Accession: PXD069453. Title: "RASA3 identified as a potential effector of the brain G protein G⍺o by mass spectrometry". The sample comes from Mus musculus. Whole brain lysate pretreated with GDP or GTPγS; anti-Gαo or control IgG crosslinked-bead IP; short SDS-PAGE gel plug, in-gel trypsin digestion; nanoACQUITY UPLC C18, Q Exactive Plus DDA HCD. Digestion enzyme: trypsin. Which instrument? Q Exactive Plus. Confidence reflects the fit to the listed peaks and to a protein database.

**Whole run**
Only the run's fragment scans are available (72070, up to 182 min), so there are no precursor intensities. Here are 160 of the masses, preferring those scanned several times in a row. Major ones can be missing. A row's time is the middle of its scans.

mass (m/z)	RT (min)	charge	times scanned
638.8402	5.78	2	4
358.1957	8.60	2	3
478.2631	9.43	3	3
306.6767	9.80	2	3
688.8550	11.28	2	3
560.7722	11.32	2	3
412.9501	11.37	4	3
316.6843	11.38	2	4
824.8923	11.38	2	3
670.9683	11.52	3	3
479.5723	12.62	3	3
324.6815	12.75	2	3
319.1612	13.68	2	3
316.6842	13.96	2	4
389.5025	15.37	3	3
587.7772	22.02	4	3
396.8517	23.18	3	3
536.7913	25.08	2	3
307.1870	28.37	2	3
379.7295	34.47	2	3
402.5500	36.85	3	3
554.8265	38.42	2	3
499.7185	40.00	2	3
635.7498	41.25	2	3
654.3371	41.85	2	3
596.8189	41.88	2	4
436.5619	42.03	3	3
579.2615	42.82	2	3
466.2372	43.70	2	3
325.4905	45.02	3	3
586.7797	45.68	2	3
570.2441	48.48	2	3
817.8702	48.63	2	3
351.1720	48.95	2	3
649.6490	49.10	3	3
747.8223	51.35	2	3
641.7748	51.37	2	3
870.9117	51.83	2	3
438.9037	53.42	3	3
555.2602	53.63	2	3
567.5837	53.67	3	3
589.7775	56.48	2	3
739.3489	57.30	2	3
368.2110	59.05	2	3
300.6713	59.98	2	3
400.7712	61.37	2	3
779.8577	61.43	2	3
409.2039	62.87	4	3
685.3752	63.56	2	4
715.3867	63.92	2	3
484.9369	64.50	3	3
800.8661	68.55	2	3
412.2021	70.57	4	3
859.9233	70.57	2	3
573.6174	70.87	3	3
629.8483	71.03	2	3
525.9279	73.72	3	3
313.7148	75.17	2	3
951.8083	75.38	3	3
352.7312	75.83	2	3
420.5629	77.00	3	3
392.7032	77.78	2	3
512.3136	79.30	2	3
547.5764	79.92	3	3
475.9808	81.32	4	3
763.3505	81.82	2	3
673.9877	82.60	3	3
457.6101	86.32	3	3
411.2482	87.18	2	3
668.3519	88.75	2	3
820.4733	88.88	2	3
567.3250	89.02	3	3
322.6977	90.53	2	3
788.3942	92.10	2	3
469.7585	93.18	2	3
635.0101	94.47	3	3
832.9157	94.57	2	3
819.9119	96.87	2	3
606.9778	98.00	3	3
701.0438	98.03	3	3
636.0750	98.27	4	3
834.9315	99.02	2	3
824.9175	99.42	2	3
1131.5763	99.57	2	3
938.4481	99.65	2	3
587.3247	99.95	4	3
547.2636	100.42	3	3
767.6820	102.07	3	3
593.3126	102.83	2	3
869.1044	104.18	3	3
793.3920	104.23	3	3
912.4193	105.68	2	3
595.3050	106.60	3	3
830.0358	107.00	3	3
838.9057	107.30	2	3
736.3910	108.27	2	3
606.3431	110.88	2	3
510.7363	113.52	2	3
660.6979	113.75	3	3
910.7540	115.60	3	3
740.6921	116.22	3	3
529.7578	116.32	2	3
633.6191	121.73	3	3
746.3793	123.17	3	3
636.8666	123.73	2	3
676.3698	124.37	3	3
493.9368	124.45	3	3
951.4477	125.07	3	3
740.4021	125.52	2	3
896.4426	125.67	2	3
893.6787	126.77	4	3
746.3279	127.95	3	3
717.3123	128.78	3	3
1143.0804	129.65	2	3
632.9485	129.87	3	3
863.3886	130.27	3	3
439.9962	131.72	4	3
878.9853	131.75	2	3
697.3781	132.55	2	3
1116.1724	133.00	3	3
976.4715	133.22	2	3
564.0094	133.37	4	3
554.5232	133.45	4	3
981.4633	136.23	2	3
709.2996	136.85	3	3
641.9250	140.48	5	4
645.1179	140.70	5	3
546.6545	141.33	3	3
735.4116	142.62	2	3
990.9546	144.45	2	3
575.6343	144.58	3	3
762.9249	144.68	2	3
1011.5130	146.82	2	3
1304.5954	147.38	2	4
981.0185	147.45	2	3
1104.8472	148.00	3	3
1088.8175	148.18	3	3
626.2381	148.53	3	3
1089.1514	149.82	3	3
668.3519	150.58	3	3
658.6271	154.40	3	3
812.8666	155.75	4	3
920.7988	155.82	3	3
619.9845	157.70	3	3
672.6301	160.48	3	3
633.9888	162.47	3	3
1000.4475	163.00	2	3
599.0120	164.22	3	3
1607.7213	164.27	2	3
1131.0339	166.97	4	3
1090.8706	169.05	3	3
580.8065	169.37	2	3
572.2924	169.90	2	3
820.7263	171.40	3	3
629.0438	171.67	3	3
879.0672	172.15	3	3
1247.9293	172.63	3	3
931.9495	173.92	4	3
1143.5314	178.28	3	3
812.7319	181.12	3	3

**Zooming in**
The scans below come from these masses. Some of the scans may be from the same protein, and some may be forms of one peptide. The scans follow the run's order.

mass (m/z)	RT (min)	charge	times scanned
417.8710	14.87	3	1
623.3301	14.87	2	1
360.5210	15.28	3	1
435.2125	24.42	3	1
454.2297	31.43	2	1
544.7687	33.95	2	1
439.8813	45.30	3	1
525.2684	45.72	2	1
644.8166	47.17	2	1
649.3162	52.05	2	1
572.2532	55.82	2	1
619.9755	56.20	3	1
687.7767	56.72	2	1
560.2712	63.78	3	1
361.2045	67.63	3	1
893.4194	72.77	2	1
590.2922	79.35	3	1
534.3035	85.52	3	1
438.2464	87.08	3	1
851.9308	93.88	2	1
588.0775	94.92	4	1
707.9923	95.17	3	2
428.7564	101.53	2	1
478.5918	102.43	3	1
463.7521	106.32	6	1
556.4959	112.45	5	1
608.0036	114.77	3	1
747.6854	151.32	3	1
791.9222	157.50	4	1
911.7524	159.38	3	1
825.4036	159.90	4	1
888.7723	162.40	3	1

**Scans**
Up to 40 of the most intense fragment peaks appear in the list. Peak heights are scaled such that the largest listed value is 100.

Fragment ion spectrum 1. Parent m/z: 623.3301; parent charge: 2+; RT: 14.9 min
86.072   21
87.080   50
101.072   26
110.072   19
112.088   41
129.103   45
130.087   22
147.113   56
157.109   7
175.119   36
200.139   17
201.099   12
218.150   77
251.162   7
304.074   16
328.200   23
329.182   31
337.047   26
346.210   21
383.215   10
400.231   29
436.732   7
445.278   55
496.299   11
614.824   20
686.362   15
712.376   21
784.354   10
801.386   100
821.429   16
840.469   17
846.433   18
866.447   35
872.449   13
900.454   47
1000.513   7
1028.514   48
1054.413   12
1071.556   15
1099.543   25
Ions assigned:
y1 +K: 147.113
y2 +A: 218.150
y3 +Q: 346.210
y4 +V: 445.278
y8: 846.433
b3 +RKD: 400.231
b6 +SAQ: 686.362
b7 +D: 801.386
b8 +V: 900.454
b9 +Q: 1028.514
b10 +A: 1099.543
y1-18: 129.103
y1-17: 130.087
y2-18: 200.139
y3-18: 328.200
y3-17: 329.182
b7-17: 784.354
a9: 1000.513
a10: 1071.556
prec-17^2: 614.824
immonium Q: 101.072
immonium R-17: 112.088
Candidates, best first:
- RKDSAQDVQAK - near certain, 99%
Protein: Protein flightless-1 homolog (Flii, Q9JJ28)

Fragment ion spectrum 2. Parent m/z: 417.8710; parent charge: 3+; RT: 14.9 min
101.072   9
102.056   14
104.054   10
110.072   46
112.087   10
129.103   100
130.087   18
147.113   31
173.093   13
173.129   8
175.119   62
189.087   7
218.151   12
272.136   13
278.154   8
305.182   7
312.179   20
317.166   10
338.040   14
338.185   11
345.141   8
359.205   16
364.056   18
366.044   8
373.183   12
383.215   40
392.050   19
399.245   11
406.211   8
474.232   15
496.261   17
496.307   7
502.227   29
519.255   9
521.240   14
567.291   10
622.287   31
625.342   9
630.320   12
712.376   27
Ions assigned:
y1 +K: 147.113
y2 +M: 278.154
y3 +Q: 406.211
y4 +D: 521.240
y5 +T: 622.287
b2 +RD: 272.136
b3 +T: 373.183
b4 +E: 502.227
b5 +K: 630.320
y1-18: 129.103
y1-17: 130.087
a4: 474.232
internal TDQ: 345.141
immonium Q: 101.072
immonium E: 102.056
immonium M: 104.054
immonium R-17: 112.087
Candidates, best first:
- RDTEKTDQMK - near certain, 99%
Protein: Protein flightless-1 homolog (Flii, Q9JJ28)

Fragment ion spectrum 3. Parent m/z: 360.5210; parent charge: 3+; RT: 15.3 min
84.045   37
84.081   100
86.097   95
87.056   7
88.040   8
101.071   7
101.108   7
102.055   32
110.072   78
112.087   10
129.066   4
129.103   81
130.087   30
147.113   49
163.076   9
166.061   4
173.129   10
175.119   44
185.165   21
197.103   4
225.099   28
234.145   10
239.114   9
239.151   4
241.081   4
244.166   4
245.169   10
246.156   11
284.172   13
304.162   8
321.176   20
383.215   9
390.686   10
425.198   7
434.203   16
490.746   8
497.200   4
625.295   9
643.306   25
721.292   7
Ions assigned:
y1 +K: 147.113
y2 +H: 284.172
y5 +TEE: 643.306
y6^2 +H: 390.686
y7^2 +S: 434.203
y8^2 +L: 490.746
y1-18: 129.103
y1-17: 130.087
y5-18: 625.295
y7-18^2: 425.198
a2: 185.165
internal SH-28: 197.103
internal SH: 225.099
internal HT: 239.114
internal HTEE: 497.200
immonium E-18: 84.045
immonium K-17: 84.081
immonium L/I: 86.097
immonium K: 101.108
immonium E: 102.055
immonium H: 110.072
Candidates, best first:
- VLSHTEEHK - near certain, 99%
Protein: Very-long-chain (3R)-3-hydroxyacyl-CoA dehydratase 2 (Hacd2, Q9D3B1)

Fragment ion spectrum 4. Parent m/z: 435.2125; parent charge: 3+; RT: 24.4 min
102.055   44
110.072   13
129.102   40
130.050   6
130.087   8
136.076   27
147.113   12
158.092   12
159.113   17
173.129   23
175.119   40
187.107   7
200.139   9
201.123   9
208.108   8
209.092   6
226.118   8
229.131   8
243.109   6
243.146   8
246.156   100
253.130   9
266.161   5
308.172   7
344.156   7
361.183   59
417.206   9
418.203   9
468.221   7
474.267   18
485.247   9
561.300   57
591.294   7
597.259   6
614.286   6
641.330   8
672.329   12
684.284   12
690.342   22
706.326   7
Ions assigned:
y1 +R: 175.119
y2 +A: 246.156
y3 +D: 361.183
y4 +I: 474.267
y5 +S: 561.300
y6 +E: 690.342
b2 +NK: 243.146
b4 +NQ: 485.247
b5 +E: 614.286
y1-17: 158.092
y2-17: 229.131
y3-17: 344.156
y6-18: 672.329
b2-17: 226.118
b4-17: 468.221
b5-17: 597.259
internal SI-28: 173.129
internal SI: 201.123
internal NQ: 243.109
immonium E: 102.055
Candidates, best first:
- NKNQEESIDAR - near certain, 98%
Protein: Protein flightless-1 homolog (Flii, Q9JJ28)

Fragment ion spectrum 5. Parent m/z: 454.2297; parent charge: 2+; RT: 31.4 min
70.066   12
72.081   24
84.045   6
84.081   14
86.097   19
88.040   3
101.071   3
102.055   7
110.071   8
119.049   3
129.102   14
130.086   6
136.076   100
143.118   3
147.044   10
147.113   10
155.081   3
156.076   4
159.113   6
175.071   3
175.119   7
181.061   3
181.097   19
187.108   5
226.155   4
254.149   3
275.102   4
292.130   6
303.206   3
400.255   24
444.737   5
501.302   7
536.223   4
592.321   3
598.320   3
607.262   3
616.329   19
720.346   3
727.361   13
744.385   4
Ions assigned:
y1 +K: 147.113
y3 +GV: 303.206
y4 +P: 400.255
y5 +T: 501.302
y6 +D: 616.329
y7 +Q: 744.385
b2 +YQ: 292.130
y1-18: 129.102
y1-17: 130.086
y6-18: 598.320
y7-17: 727.361
b2-17: 275.102
internal PG: 155.081
internal PGV: 254.149
immonium P: 70.066
immonium V: 72.081
immonium Q-17: 84.045
immonium K-17: 84.081
immonium D: 88.040
immonium Q: 101.071
immonium Y: 136.076
Candidates, best first:
- YQDTPGVK - near certain, 99%
Protein: ATP-citrate synthase (Acly, Q91V92)

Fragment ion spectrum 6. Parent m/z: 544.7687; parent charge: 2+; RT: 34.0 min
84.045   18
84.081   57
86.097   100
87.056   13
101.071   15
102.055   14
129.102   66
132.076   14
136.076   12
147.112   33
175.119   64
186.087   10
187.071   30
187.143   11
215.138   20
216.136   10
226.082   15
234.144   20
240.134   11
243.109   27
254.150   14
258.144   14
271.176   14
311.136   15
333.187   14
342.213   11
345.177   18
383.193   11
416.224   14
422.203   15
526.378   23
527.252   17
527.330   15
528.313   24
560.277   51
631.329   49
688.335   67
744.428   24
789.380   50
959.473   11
Ions assigned:
y1 +R: 175.119
y4 +GPS: 416.224
y6 +GS: 560.277
y8 +GA: 688.335
y9 +T: 789.380
b2 +EG: 187.071
b4-18: 383.193
a1: 102.055
internal GAG: 186.087
immonium E-18: 84.045
immonium L/I: 86.097
Candidates, best first:
- EGLTGAGSGPSR - near certain, 99%
Protein: DnaJ homolog subfamily B member 2 (Dnajb2, Q9QYI5)

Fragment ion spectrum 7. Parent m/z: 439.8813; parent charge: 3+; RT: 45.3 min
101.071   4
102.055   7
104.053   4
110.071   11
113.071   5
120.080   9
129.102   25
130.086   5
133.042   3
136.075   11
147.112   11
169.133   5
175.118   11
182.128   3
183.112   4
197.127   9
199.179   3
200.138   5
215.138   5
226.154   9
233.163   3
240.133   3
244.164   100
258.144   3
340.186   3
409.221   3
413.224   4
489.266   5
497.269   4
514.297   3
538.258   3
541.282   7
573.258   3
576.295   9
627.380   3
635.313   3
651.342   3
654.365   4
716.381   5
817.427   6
Ions assigned:
y1 +R: 175.118
y3 +HT: 413.224
y4 +Q: 541.282
y5 +I: 654.365
y6 +Y: 817.427
y6^2: 409.221
immonium Q: 101.071
immonium H: 110.071
immonium C(cam): 133.042
immonium Y: 136.075
Candidates, best first:
- [Acetyl]-AC[Carbamidomethyl]QVYIQHTR - likely, 70%
Protein: Protein flightless-1 homolog (Flii, Q9JJ28), if the peptide is right

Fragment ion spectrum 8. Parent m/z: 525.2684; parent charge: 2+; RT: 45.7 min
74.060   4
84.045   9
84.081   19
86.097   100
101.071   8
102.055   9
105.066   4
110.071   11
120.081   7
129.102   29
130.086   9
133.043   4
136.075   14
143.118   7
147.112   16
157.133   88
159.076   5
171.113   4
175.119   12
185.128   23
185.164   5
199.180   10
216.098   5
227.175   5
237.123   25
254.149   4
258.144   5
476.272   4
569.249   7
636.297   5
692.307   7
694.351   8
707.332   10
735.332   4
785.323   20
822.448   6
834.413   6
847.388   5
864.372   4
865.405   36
Ions assigned:
y1 +K: 147.112
y4 +TLD: 476.272
y5 +C[Carbamidomethyl]: 636.297
y6 +A: 707.332
y8 +GT: 865.405
b2 +AI: 185.128
y1-18: 129.102
y1-17: 130.086
y8-18: 847.388
a2: 157.133
internal IG-28: 143.118
internal GT: 159.076
internal IG: 171.113
immonium T: 74.060
immonium K-17: 84.081
immonium L/I: 86.097
immonium C(cam): 133.043
Candidates, best first:
- AIGTAC[Carbamidomethyl]TLDK - near certain, 99%
Protein: C2 domain-containing protein 5 (C2cd5, Q7TPS5)

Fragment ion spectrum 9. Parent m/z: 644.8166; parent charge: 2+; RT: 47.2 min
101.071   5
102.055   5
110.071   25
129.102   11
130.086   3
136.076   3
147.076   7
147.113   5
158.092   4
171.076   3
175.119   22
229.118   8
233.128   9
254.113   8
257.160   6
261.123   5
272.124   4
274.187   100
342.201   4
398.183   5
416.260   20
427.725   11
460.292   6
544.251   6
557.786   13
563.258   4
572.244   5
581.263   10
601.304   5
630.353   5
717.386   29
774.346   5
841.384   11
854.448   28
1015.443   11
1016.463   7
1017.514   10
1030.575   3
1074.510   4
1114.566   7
Ions assigned:
y1 +R: 175.119
y2 +V: 274.187
y5 +QLD: 630.353
y6 +S: 717.386
y7 +H: 854.448
y7^2: 427.725
y8 +Y: 1017.514
y9 +P: 1114.566
y9^2: 557.786
y10^2 +S: 601.304
b3 +SSP: 272.124
b5 +YH: 572.244
b9: 1015.443
y1-17: 158.092
y2-17: 257.160
b3-18: 254.113
a2: 147.076
a5: 544.251
internal LD: 229.118
internal PY-28: 233.128
internal PY: 261.123
internal PYH: 398.183
immonium Q: 101.071
immonium H: 110.071
immonium Y: 136.076
Candidates, best first:
- SSPYHSQLDVR - near certain, 99%
Protein: Actin-binding LIM protein 3 (Ablim3, Q69ZX8)

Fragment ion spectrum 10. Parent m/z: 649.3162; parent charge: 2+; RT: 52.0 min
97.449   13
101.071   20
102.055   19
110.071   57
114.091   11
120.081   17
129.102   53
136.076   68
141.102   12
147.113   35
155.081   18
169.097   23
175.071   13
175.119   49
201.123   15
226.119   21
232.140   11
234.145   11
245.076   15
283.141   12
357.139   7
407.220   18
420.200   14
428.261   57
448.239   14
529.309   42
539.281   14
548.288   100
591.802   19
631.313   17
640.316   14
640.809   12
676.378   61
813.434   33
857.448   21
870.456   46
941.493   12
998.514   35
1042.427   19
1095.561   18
Ions assigned:
y1 +R: 175.119
y4 +PGV: 428.261
y5 +T: 529.309
y6 +F: 676.378
y7 +H: 813.434
y7^2: 407.220
y8 +G: 870.456
y9 +A: 941.493
y10 +G: 998.514
y11 +P: 1095.561
y11^2: 548.288
y12^2 +S: 591.802
b4: 357.139
y11-18^2: 539.281
a2: 175.071
prec-18^2: 640.316
prec-17^2: 640.809
internal PG: 155.081
internal PGA: 226.119
internal PGAG: 283.141
internal PGAGH: 420.200
immonium H: 110.071
immonium F: 120.081
Candidates, best first:
- DSPGAGHFTPGVR - near certain, 99%
Protein: Glycogen synthase kinase-3 beta (Gsk3b, E9QAQ5)

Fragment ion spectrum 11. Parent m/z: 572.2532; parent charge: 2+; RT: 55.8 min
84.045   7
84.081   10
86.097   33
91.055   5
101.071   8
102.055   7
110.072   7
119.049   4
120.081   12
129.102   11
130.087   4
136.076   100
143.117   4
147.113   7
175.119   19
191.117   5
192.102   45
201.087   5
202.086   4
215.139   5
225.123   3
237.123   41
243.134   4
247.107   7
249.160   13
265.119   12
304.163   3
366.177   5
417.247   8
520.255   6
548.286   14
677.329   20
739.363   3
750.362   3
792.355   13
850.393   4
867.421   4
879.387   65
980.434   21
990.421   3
Ions assigned:
y1 +R: 175.119
y2 +E: 304.163
y3 +L: 417.247
y4 +M: 548.286
y5 +E: 677.329
y6 +D: 792.355
y7 +S: 879.387
y8 +T: 980.434
b2 +YT: 265.119
b2-18: 247.107
a2: 237.123
internal LE-28: 215.139
internal LE-18: 225.123
internal LE: 243.134
immonium E-18: 84.045
immonium L/I: 86.097
immonium E: 102.055
immonium Y: 136.076
Candidates, best first:
- YTSDEMLER - near certain, 99%
Protein: Actin-binding LIM protein 3 (Ablim3, Q69ZX8)

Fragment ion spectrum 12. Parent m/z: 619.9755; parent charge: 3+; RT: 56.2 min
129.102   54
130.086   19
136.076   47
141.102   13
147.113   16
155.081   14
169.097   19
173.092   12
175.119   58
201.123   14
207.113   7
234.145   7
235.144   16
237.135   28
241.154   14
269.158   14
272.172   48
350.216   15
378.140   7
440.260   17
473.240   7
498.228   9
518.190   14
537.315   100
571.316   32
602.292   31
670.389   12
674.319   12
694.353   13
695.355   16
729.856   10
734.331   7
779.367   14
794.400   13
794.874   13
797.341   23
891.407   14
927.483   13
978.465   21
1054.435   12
Ions assigned:
y1 +R: 175.119
y4 +PPA: 440.260
y5 +P: 537.315
y5^2: 269.158
b13: 1054.435
Candidates, best first:
- AADPGPGSGAASDPAVPPPAR - toss-up, 60%
Protein: Protein phosphatase 1 regulatory subunit 12C (Ppp1r12c, Q3UMT1), if the peptide is right

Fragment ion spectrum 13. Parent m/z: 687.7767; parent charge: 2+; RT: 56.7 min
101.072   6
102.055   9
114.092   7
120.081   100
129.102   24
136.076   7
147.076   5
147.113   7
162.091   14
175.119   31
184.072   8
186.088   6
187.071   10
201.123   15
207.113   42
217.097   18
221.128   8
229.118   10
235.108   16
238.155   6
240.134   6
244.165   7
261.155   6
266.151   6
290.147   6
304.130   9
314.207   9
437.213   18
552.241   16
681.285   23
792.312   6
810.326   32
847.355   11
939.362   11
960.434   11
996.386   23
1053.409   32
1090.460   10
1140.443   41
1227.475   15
Ions assigned:
y1 +R: 175.119
y2 +D: 290.147
y3 +F: 437.213
y4 +D: 552.241
y5 +E: 681.285
y6 +E: 810.326
y7 +E: 939.362
y8 +G: 996.386
y9 +G: 1053.409
y10 +S: 1140.443
y11 +S: 1227.475
b2 +FS: 235.108
y6-18: 792.312
b2-18: 217.097
b3-18: 304.130
a2: 207.113
internal GE: 187.071
immonium E: 102.055
immonium F: 120.081
Candidates, best first:
- FSSGGEEEDFDR - near certain, 99%
Protein: Actin-binding LIM protein 3 (Ablim3, Q69ZX8)

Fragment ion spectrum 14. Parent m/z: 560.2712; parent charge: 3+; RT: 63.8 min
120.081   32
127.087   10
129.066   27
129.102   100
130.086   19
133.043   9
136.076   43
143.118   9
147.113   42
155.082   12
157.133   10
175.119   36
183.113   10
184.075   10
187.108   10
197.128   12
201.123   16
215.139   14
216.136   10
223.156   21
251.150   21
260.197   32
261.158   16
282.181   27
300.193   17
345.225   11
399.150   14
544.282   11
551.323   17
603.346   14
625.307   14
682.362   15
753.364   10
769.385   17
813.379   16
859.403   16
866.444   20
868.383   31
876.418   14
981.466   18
Ions assigned:
y1 +K: 147.113
y2 +L: 260.197
y4 +YQ: 551.323
y5 +M: 682.362
y6 +S: 769.385
y7 +P: 866.444
y8 +D: 981.466
b2 +GA: 129.066
b9: 813.379
y1-18: 129.102
y1-17: 130.086
internal PADD: 399.150
immonium Y: 136.076
Candidates, best first:
- GAASKPADDPSMYQLK - very likely, 90%
Protein: Talin-2 (Tln2, Q71LX4)

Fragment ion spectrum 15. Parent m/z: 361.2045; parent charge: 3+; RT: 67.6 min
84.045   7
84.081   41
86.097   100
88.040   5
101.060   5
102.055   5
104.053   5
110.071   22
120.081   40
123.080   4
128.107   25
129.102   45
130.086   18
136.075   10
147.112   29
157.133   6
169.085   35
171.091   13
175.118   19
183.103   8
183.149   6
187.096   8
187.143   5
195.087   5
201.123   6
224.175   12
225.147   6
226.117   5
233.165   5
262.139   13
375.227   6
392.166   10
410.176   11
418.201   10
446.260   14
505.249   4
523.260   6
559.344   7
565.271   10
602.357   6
Ions assigned:
y1 +K: 147.112
y2 +D: 262.139
y3 +L: 375.227
y4 +A: 446.260
y5 +L: 559.344
b2 +HG: 195.087
b4 +QS: 410.176
b5 +L: 523.260
y1-18: 129.102
y1-17: 130.086
b4-18: 392.166
b5-18: 505.249
internal SL: 201.123
immonium Q-17: 84.045
immonium K-17: 84.081
immonium L/I: 86.097
immonium D: 88.040
immonium H: 110.071
Candidates, best first:
- HGQSLLALDK - near certain, 99%
Protein: Actin-binding LIM protein 3 (Ablim3, Q69ZX8)

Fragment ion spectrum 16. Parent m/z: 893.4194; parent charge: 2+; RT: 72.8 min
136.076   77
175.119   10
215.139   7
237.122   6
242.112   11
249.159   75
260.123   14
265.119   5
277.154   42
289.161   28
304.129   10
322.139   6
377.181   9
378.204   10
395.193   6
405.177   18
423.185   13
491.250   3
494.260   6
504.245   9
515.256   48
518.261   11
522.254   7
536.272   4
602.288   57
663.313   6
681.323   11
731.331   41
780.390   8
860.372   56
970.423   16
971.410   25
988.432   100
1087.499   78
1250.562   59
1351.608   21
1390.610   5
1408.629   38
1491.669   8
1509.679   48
Ions assigned:
y1 +R: 175.119
y3 +GG: 289.161
y5 +PE: 515.256
y6 +S: 602.288
y7 +E: 731.331
y8 +E: 860.372
y9 +Q: 988.432
y10 +V: 1087.499
y11 +Y: 1250.562
y12 +T: 1351.608
y13 +G: 1408.629
y14 +T: 1509.679
b2 +YL: 277.154
b3 +T: 378.204
b5 +GT: 536.272
y9-18: 970.423
y9-17: 971.410
y13-18: 1390.610
y14-18: 1491.669
b5-18: 518.261
b6-18: 681.323
b7-18: 780.390
a2: 249.159
internal LT: 215.139
internal TY-28: 237.122
internal TGT-18: 242.112
internal TGT: 260.123
internal TY: 265.119
internal GTY-18: 304.129
internal GTY: 322.139
internal TGTY: 423.185
immonium Y: 136.076
Candidates, best first:
- YLTGTYVQEESPEGGR - near certain, 99%
Protein: Arf-GAP with GTPase, ANK repeat and PH domain-containing protein 3 (Agap3, Q8VHH5) (or a close relative)

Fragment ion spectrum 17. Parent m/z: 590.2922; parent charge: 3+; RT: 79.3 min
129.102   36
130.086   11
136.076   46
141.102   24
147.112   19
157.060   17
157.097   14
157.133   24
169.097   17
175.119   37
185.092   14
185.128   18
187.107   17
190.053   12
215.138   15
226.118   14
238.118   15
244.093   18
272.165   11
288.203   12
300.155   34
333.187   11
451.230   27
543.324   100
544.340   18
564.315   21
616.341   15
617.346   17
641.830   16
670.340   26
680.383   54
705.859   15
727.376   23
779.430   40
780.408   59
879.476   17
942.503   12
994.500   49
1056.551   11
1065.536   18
Ions assigned:
y1 +R: 175.119
y3 +TG: 333.187
y5 +PL: 543.324
y5^2: 272.165
y6 +H: 680.383
y9 +NYV: 1056.551
y11^2 +PE: 641.830
y12^2 +G: 670.340
y13^2 +A: 705.859
b2-18: 157.060
b3-18: 244.093
internal PAG: 226.118
immonium Y: 136.076
Candidates, best first:
- SSSPAGPENYVHPLTGR - near certain, 99%
Protein: SH3 and multiple ankyrin repeat domains protein 2 (Shank2, Q80Z38)

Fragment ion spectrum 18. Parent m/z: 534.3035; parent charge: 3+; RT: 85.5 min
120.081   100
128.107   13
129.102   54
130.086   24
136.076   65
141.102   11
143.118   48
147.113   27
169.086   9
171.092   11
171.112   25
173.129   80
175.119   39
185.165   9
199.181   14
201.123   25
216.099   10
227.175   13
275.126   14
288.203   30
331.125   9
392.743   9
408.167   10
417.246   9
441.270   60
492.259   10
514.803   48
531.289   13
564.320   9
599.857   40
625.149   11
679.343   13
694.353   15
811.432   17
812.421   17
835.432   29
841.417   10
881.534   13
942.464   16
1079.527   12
Ions assigned: no assignments
Candidates, best first: not identified

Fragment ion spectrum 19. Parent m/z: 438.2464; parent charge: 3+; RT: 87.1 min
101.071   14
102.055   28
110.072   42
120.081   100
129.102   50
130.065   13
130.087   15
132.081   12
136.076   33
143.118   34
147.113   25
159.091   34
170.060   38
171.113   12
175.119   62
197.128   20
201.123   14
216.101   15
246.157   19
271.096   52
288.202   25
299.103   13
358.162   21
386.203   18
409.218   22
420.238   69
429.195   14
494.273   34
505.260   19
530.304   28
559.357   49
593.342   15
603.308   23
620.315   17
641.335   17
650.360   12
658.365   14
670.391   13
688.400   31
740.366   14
Ions assigned:
y1 +R: 175.119
y2 +I: 288.202
y4 +NQ: 530.304
y5 +Q: 658.365
b3 +IED: 358.162
y5-17: 641.335
immonium Q: 101.071
immonium E: 102.055
Candidates, best first:
- IEDLALQNQIR - near certain, 99%
Protein: Arf-GAP with GTPase, ANK repeat and PH domain-containing protein 3 (Agap3, Q8VHH5)

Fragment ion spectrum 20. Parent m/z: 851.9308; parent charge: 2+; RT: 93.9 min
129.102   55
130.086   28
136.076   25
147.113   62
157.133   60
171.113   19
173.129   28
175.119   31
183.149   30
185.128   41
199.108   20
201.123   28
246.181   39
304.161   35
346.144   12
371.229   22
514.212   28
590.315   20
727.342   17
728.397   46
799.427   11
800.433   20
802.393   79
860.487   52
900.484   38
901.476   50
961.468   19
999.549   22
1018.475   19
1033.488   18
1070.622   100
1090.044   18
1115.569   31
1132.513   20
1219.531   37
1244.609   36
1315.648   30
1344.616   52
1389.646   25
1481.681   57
Ions assigned:
y1 +K: 147.113
y6: 590.315
y8 +PN[Deamidated]: 802.393
y10 +SE: 1018.475
y11 +N: 1132.513
y12 +S: 1219.531
y14 +GL: 1389.646
b2 +SL: 201.123
b4 +LG: 371.229
y1-18: 129.102
y1-17: 130.086
a2: 173.129
Candidates, best first:
- SLLGLSNSEPN[Deamidated]GSVEAK - very likely, 95%
Protein: Striatin-3 (Strn3, Q9ERG2)

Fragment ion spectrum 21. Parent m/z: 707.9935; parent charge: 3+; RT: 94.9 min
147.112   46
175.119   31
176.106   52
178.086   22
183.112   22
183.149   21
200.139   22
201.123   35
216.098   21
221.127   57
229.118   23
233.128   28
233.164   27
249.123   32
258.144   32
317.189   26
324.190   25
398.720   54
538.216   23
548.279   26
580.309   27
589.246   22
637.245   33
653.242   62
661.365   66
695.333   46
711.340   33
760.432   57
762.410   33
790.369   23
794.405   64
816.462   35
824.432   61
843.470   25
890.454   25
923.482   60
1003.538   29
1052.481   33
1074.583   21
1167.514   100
Ions assigned: no assignments
Candidates, best first: no peptide assigned

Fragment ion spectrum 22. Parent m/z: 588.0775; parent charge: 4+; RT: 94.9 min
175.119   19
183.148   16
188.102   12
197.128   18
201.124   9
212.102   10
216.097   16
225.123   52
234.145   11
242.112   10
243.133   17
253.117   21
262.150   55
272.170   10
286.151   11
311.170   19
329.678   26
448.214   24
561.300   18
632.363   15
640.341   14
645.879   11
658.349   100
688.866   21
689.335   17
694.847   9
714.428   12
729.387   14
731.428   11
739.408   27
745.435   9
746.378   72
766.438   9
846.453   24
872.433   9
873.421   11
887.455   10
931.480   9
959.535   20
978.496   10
Ions assigned:
y1 +R: 175.119
y2 +S: 262.150
y4 +AD: 448.214
y5 +L: 561.300
y6 +P: 658.349
y6^2: 329.678
y7 +A: 729.387
y9 +SA: 887.455
b2 +RE: 286.151
b6: 640.341
b7 +V: 739.408
b12^2: 645.879
y4-17^2: 216.097
b4-17^2: 212.102
b15-18^2: 766.438
internal SI: 201.124
internal PGS: 242.112
internal PNV: 311.170
Candidates, best first:
- REPGSIVKPNVLTASAAPLADSR - near certain, 99%
Protein: Protein phosphatase 1 regulatory subunit 12C (Ppp1r12c, Q3UMT1)

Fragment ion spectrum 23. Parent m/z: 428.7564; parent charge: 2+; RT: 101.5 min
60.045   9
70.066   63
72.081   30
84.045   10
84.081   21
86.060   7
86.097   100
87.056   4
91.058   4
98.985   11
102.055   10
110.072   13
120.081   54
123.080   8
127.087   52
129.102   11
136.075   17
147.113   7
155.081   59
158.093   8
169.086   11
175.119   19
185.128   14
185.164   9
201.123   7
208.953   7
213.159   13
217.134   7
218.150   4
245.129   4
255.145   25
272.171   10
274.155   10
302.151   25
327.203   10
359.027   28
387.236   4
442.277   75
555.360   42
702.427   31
Ions assigned:
y1 +R: 175.119
y2 +P: 272.171
y4 +GL: 442.277
y5 +L: 555.360
y6 +F: 702.427
b2 +GP: 155.081
b3 +F: 302.151
y1-17: 158.093
y2-17: 255.145
a2: 127.087
a3: 274.155
internal PF-28: 217.134
internal PF: 245.129
immonium P: 70.066
immonium L/I: 86.097
immonium F: 120.081
Candidates, best first:
- GPFLGLPR - near certain, 99%
Protein: SH3 and multiple ankyrin repeat domains protein 2 (Shank2, Q80Z38)

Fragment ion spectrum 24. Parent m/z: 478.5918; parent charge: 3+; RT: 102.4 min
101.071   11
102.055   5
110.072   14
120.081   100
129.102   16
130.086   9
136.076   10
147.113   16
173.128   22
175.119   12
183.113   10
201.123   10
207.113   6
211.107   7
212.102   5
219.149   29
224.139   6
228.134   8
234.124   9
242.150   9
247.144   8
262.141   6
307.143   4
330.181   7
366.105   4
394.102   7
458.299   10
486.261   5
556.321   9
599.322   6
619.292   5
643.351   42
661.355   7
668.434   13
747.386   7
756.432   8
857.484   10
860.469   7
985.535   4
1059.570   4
Ions assigned:
y1 +K: 147.113
y2 +D: 262.141
y5 +EEV: 619.292
y6 +K: 747.386
y7 +L: 860.469
y9 +AQ: 1059.570
b2 +LN: 228.134
y1-18: 129.102
y1-17: 130.086
y8-17^2: 486.261
b2-17: 211.107
immonium Q: 101.071
immonium E: 102.055
immonium F: 120.081
Candidates, best first:
- LNFAQLKEEVDK - near certain, 99%
Protein: Medium-chain acyl-CoA ligase ACSF2, mitochondrial (Acsf2, Q8VCW8)

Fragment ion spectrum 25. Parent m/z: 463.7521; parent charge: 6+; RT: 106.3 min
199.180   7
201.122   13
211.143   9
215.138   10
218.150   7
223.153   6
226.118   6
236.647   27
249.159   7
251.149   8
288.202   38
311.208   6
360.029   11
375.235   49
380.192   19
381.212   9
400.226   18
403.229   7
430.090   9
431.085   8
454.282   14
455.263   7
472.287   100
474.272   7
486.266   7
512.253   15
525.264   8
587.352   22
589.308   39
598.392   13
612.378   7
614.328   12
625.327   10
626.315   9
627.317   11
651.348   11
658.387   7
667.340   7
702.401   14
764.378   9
Ions assigned:
y2 +LR: 288.202
y3 +S: 375.235
y4 +P: 472.287
y4^2: 236.647
b3 +LEH: 380.192
y4-18: 454.282
y4-17: 455.263
b11-18^2: 625.327
a2: 215.138
internal LS: 201.122
internal LP: 211.143
internal HL-28: 223.153
internal HL: 251.149
Candidates, best first:
- LEHLSVSHNHLTTLHGELSSLPSLR - toss-up, 60%
Protein: Protein flightless-1 homolog (Flii, Q9JJ28), if the peptide is right

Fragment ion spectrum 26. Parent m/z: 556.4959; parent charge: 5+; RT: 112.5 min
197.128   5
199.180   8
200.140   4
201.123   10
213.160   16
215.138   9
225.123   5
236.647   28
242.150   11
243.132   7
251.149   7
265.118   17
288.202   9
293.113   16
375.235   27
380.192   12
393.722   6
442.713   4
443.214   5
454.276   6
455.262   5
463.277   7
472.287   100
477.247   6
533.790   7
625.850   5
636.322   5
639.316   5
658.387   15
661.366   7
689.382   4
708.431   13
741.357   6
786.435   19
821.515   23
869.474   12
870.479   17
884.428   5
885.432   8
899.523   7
Ions assigned:
y2 +LR: 288.202
y3 +S: 375.235
y4 +P: 472.287
y4^2: 236.647
b2 +LE: 243.132
b3 +H: 380.192
b17^3: 636.322
y4-18: 454.276
y4-17: 455.262
b2-18: 225.123
b6-18: 661.366
a2: 215.138
internal LS: 201.123
internal HL: 251.149
Candidates, best first:
- LEHLSVSHN[Deamidated]HLTTLHGELSSLPSLR - likely, 65%
- LEHLSVSHNHLTTLHGELSSLPSLR with an M+1 precursor - long shot, 5%
Protein: Protein flightless-1 homolog (Flii, Q9JJ28), if the peptide is right

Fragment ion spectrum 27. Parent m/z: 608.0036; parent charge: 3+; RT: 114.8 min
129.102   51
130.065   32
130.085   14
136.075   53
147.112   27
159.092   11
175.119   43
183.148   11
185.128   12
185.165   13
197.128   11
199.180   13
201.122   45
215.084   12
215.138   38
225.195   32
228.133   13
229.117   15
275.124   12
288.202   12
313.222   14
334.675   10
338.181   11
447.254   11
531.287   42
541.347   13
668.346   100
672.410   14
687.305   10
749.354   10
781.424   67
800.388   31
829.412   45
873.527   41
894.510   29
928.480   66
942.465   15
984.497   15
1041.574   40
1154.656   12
Ions assigned:
y1 +R: 175.119
y2 +I: 288.202
y4 +EN: 531.287
y5 +H: 668.346
y5^2: 334.675
y6 +L: 781.424
y7 +I: 894.510
b7: 829.412
b8 +V: 928.480
b9 +I: 1041.574
b10 +L: 1154.656
internal AL: 185.128
internal NI: 228.133
Candidates, best first:
- FPDREALVILHENIR - near certain, 99%
Protein: Medium-chain acyl-CoA ligase ACSF2, mitochondrial (Acsf2, Q8VCW8)

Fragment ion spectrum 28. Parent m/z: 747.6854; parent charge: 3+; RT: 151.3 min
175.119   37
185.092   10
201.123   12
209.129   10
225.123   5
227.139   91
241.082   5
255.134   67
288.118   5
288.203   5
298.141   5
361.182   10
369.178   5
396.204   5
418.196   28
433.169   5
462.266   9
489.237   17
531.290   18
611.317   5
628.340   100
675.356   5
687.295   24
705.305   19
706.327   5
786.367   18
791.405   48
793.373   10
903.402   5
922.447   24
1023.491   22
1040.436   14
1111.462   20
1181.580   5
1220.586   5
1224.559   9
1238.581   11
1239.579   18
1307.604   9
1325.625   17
Ions assigned: no assignments
Candidates, best first: no peptide assigned

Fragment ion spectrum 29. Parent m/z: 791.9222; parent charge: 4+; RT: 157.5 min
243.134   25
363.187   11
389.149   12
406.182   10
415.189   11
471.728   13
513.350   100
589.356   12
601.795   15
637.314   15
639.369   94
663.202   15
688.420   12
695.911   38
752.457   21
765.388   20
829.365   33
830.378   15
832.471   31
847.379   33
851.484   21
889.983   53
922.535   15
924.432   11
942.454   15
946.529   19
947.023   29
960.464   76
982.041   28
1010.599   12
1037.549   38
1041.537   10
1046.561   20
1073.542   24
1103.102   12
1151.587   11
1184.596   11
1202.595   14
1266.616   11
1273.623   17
Ions assigned: no assignments
Candidates, best first: no confident match

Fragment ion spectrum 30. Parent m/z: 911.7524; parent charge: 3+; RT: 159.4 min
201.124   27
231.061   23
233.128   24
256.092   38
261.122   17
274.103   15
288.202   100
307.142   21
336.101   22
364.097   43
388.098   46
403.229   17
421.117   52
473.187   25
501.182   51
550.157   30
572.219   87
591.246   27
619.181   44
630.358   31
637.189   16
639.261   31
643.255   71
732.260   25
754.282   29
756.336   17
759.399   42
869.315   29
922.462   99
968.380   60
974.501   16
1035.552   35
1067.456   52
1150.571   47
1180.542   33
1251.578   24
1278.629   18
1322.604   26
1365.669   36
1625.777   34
Ions assigned:
y2 +LR: 288.202
y3 +D: 403.229
y5 +NL: 630.358
y6 +E: 759.399
y7 +Y: 922.462
y8 +I: 1035.552
y9 +D: 1150.571
y10 +Q: 1278.629
y11 +S: 1365.669
y13 +PY: 1625.777
b3 +C[Pyro-carbamidomethyl]GY: 364.097
b4 +G: 421.117
b5 +E: 550.157
b6 +S: 637.189
b6-18: 619.181
b7-18: 732.260
a3: 336.101
internal SL: 201.124
internal PY-28: 233.128
internal GES-18: 256.092
internal PY: 261.122
internal GES: 274.103
Candidates, best first:
- C[Pyro-carbamidomethyl]GYGESLGTLSPYSQDIYENLDLR - likely, 70%
Protein: Actin-binding LIM protein 3 (Ablim3, Q69ZX8), if the peptide is right

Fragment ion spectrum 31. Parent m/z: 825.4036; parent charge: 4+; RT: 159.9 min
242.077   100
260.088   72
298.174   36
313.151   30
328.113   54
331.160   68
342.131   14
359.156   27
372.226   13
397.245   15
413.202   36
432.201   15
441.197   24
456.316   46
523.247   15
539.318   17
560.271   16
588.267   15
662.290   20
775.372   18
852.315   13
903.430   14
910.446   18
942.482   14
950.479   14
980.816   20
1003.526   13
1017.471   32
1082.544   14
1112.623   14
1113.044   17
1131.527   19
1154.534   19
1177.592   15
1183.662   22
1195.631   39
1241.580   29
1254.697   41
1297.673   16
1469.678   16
Ions assigned:
y3 +C[Carbamidomethyl]PR: 432.201
y5 +TE: 662.290
y6 +L: 775.372
y7 +Q: 903.430
y8 +N: 1017.471
y9 +H: 1154.534
y10 +S: 1241.580
y12 +DL: 1469.678
y19^2: 1113.044
y25^3: 980.816
b3 +N[Deamidated]SG: 260.088
b4 +V: 359.156
b3-18: 242.077
b4-17: 342.131
a4: 331.160
internal PDD: 328.113
internal PDDI: 441.197
internal PDDIF: 588.267
Candidates, best first:
- N[Deamidated]SGVPDDIFKLDDLSVLDLSHNQLTEC[Carbamidomethyl]PR - likely, 80%
Protein: Protein flightless-1 homolog (Flii, Q9JJ28), if the peptide is right

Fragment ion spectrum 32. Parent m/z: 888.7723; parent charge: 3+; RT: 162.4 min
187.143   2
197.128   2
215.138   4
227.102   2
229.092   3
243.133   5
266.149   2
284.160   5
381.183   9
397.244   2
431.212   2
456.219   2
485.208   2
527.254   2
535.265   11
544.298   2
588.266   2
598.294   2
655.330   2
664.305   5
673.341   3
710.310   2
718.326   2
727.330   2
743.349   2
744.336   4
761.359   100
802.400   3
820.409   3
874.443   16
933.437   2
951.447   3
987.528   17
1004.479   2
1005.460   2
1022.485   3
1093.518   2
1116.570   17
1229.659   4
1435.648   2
Ions assigned:
y4: 535.265
y5 +E: 664.305
y6 +P: 761.359
y6^2: 381.183
y7 +I: 874.443
y8 +L: 987.528
y9 +E: 1116.570
y10 +L: 1229.659
b2 +LT: 215.138
b5 +SLE: 544.298
b6 +E: 673.341
b7 +F: 820.409
b8 +M: 951.447
b9 +A: 1022.485
b10 +A: 1093.518
b13 +NNN: 1435.648
y6-18: 743.349
y6-17: 744.336
b2-18: 197.128
b3-18: 284.160
b4-18: 397.244
b6-18: 655.330
b7-18: 802.400
b8-18: 933.437
b9-18: 1004.479
a2: 187.143
internal PE: 227.102
internal NN: 229.092
internal LE: 243.133
internal TSLE: 431.212
internal NNNL: 456.219
Candidates, best first:
- LTSLEEFMAANNNLELIPESLC[Carbamidomethyl]R - near certain, 99%
Protein: Protein flightless-1 homolog (Flii, Q9JJ28)

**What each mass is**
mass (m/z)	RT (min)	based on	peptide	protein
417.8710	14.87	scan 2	RDTEKTDQMK	Flii
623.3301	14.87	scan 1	RKDSAQDVQAK	Flii
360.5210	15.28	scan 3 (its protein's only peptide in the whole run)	VLSHTEEHK	Hacd2 (rests on one peptide)
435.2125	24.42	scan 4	NKNQEESIDAR	Flii
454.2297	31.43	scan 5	YQDTPGVK	Acly
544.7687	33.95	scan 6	EGLTGAGSGPSR	Dnajb2
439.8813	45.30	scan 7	[Acetyl]-AC[Carbamidomethyl]QVYIQHTR (uncertain)	Flii, if the peptide is right
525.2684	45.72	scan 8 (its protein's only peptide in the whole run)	AIGTAC[Carbamidomethyl]TLDK	C2cd5 (rests on one peptide)
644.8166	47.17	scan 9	SSPYHSQLDVR	Ablim3
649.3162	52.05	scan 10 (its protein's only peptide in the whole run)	DSPGAGHFTPGVR	Gsk3b (rests on one peptide)
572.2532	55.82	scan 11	YTSDEMLER	Ablim3
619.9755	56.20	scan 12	AADPGPGSGAASDPAVPPPAR (uncertain)	Ppp1r12c, if the peptide is right
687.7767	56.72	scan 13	FSSGGEEEDFDR	Ablim3
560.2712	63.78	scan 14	GAASKPADDPSMYQLK	Tln2
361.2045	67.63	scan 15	HGQSLLALDK	Ablim3
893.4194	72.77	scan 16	YLTGTYVQEESPEGGR	Agap3 (or a close relative)
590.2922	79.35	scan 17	SSSPAGPENYVHPLTGR	Shank2
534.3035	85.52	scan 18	unassigned	-
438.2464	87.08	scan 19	IEDLALQNQIR	Agap3
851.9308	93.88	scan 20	SLLGLSNSEPN[Deamidated]GSVEAK	Strn3
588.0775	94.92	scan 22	REPGSIVKPNVLTASAAPLADSR	Ppp1r12c
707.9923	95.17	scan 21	unassigned	-
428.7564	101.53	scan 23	GPFLGLPR	Shank2
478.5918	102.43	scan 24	LNFAQLKEEVDK	Acsf2
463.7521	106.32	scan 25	LEHLSVSHNHLTTLHGELSSLPSLR (uncertain)	Flii, if the peptide is right
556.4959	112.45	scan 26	LEHLSVSHN[Deamidated]HLTTLHGELSSLPSLR (uncertain)	Flii, if the peptide is right
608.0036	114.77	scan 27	FPDREALVILHENIR	Acsf2
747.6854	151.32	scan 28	unassigned	-
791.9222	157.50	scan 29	unassigned	-
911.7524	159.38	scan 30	C[Pyro-carbamidomethyl]GYGESLGTLSPYSQDIYENLDLR (uncertain)	Ablim3, if the peptide is right
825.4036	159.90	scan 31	N[Deamidated]SGVPDDIFKLDDLSVLDLSHNQLTEC[Carbamidomethyl]PR (uncertain)	Flii, if the peptide is right
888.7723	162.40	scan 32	LTSLEEFMAANNNLELIPESLC[Carbamidomethyl]R	Flii

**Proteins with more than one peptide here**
- Scans 1, 2, 4 and 32: 4 peptides of Protein flightless-1 homolog (Flii, Q9JJ28). These scans cover residues 316-338, 433-443, 457-467 and 865-874 of its 1271 residues. Scans 7, 25, 26 and 31 may belong here too.
- Scans 9, 11, 13 and 15: 4 peptides of Actin-binding LIM protein 3 (Ablim3, Q69ZX8). These scans cover residues 160-169, 335-343, 407-417 and 501-512 of its 682 residues. Scan 30 may belong here too.
- Scans 16 and 19: 2 peptides of Arf-GAP with GTPase, ANK repeat and PH domain-containing protein 3 (Agap3, Q8VHH5). These scans cover residues 92-102 and 146-161 of its 910 residues. 1 of the peptides could also come from a close relative.
- Scans 17 and 23: 2 peptides of SH3 and multiple ankyrin repeat domains protein 2 (Shank2, Q80Z38). These scans cover residues 459-466 and 817-833 of its 1476 residues.
- Scans 24 and 27: 2 peptides of Medium-chain acyl-CoA ligase ACSF2, mitochondrial (Acsf2, Q8VCW8). These scans cover residues 85-111 of its 615 residues.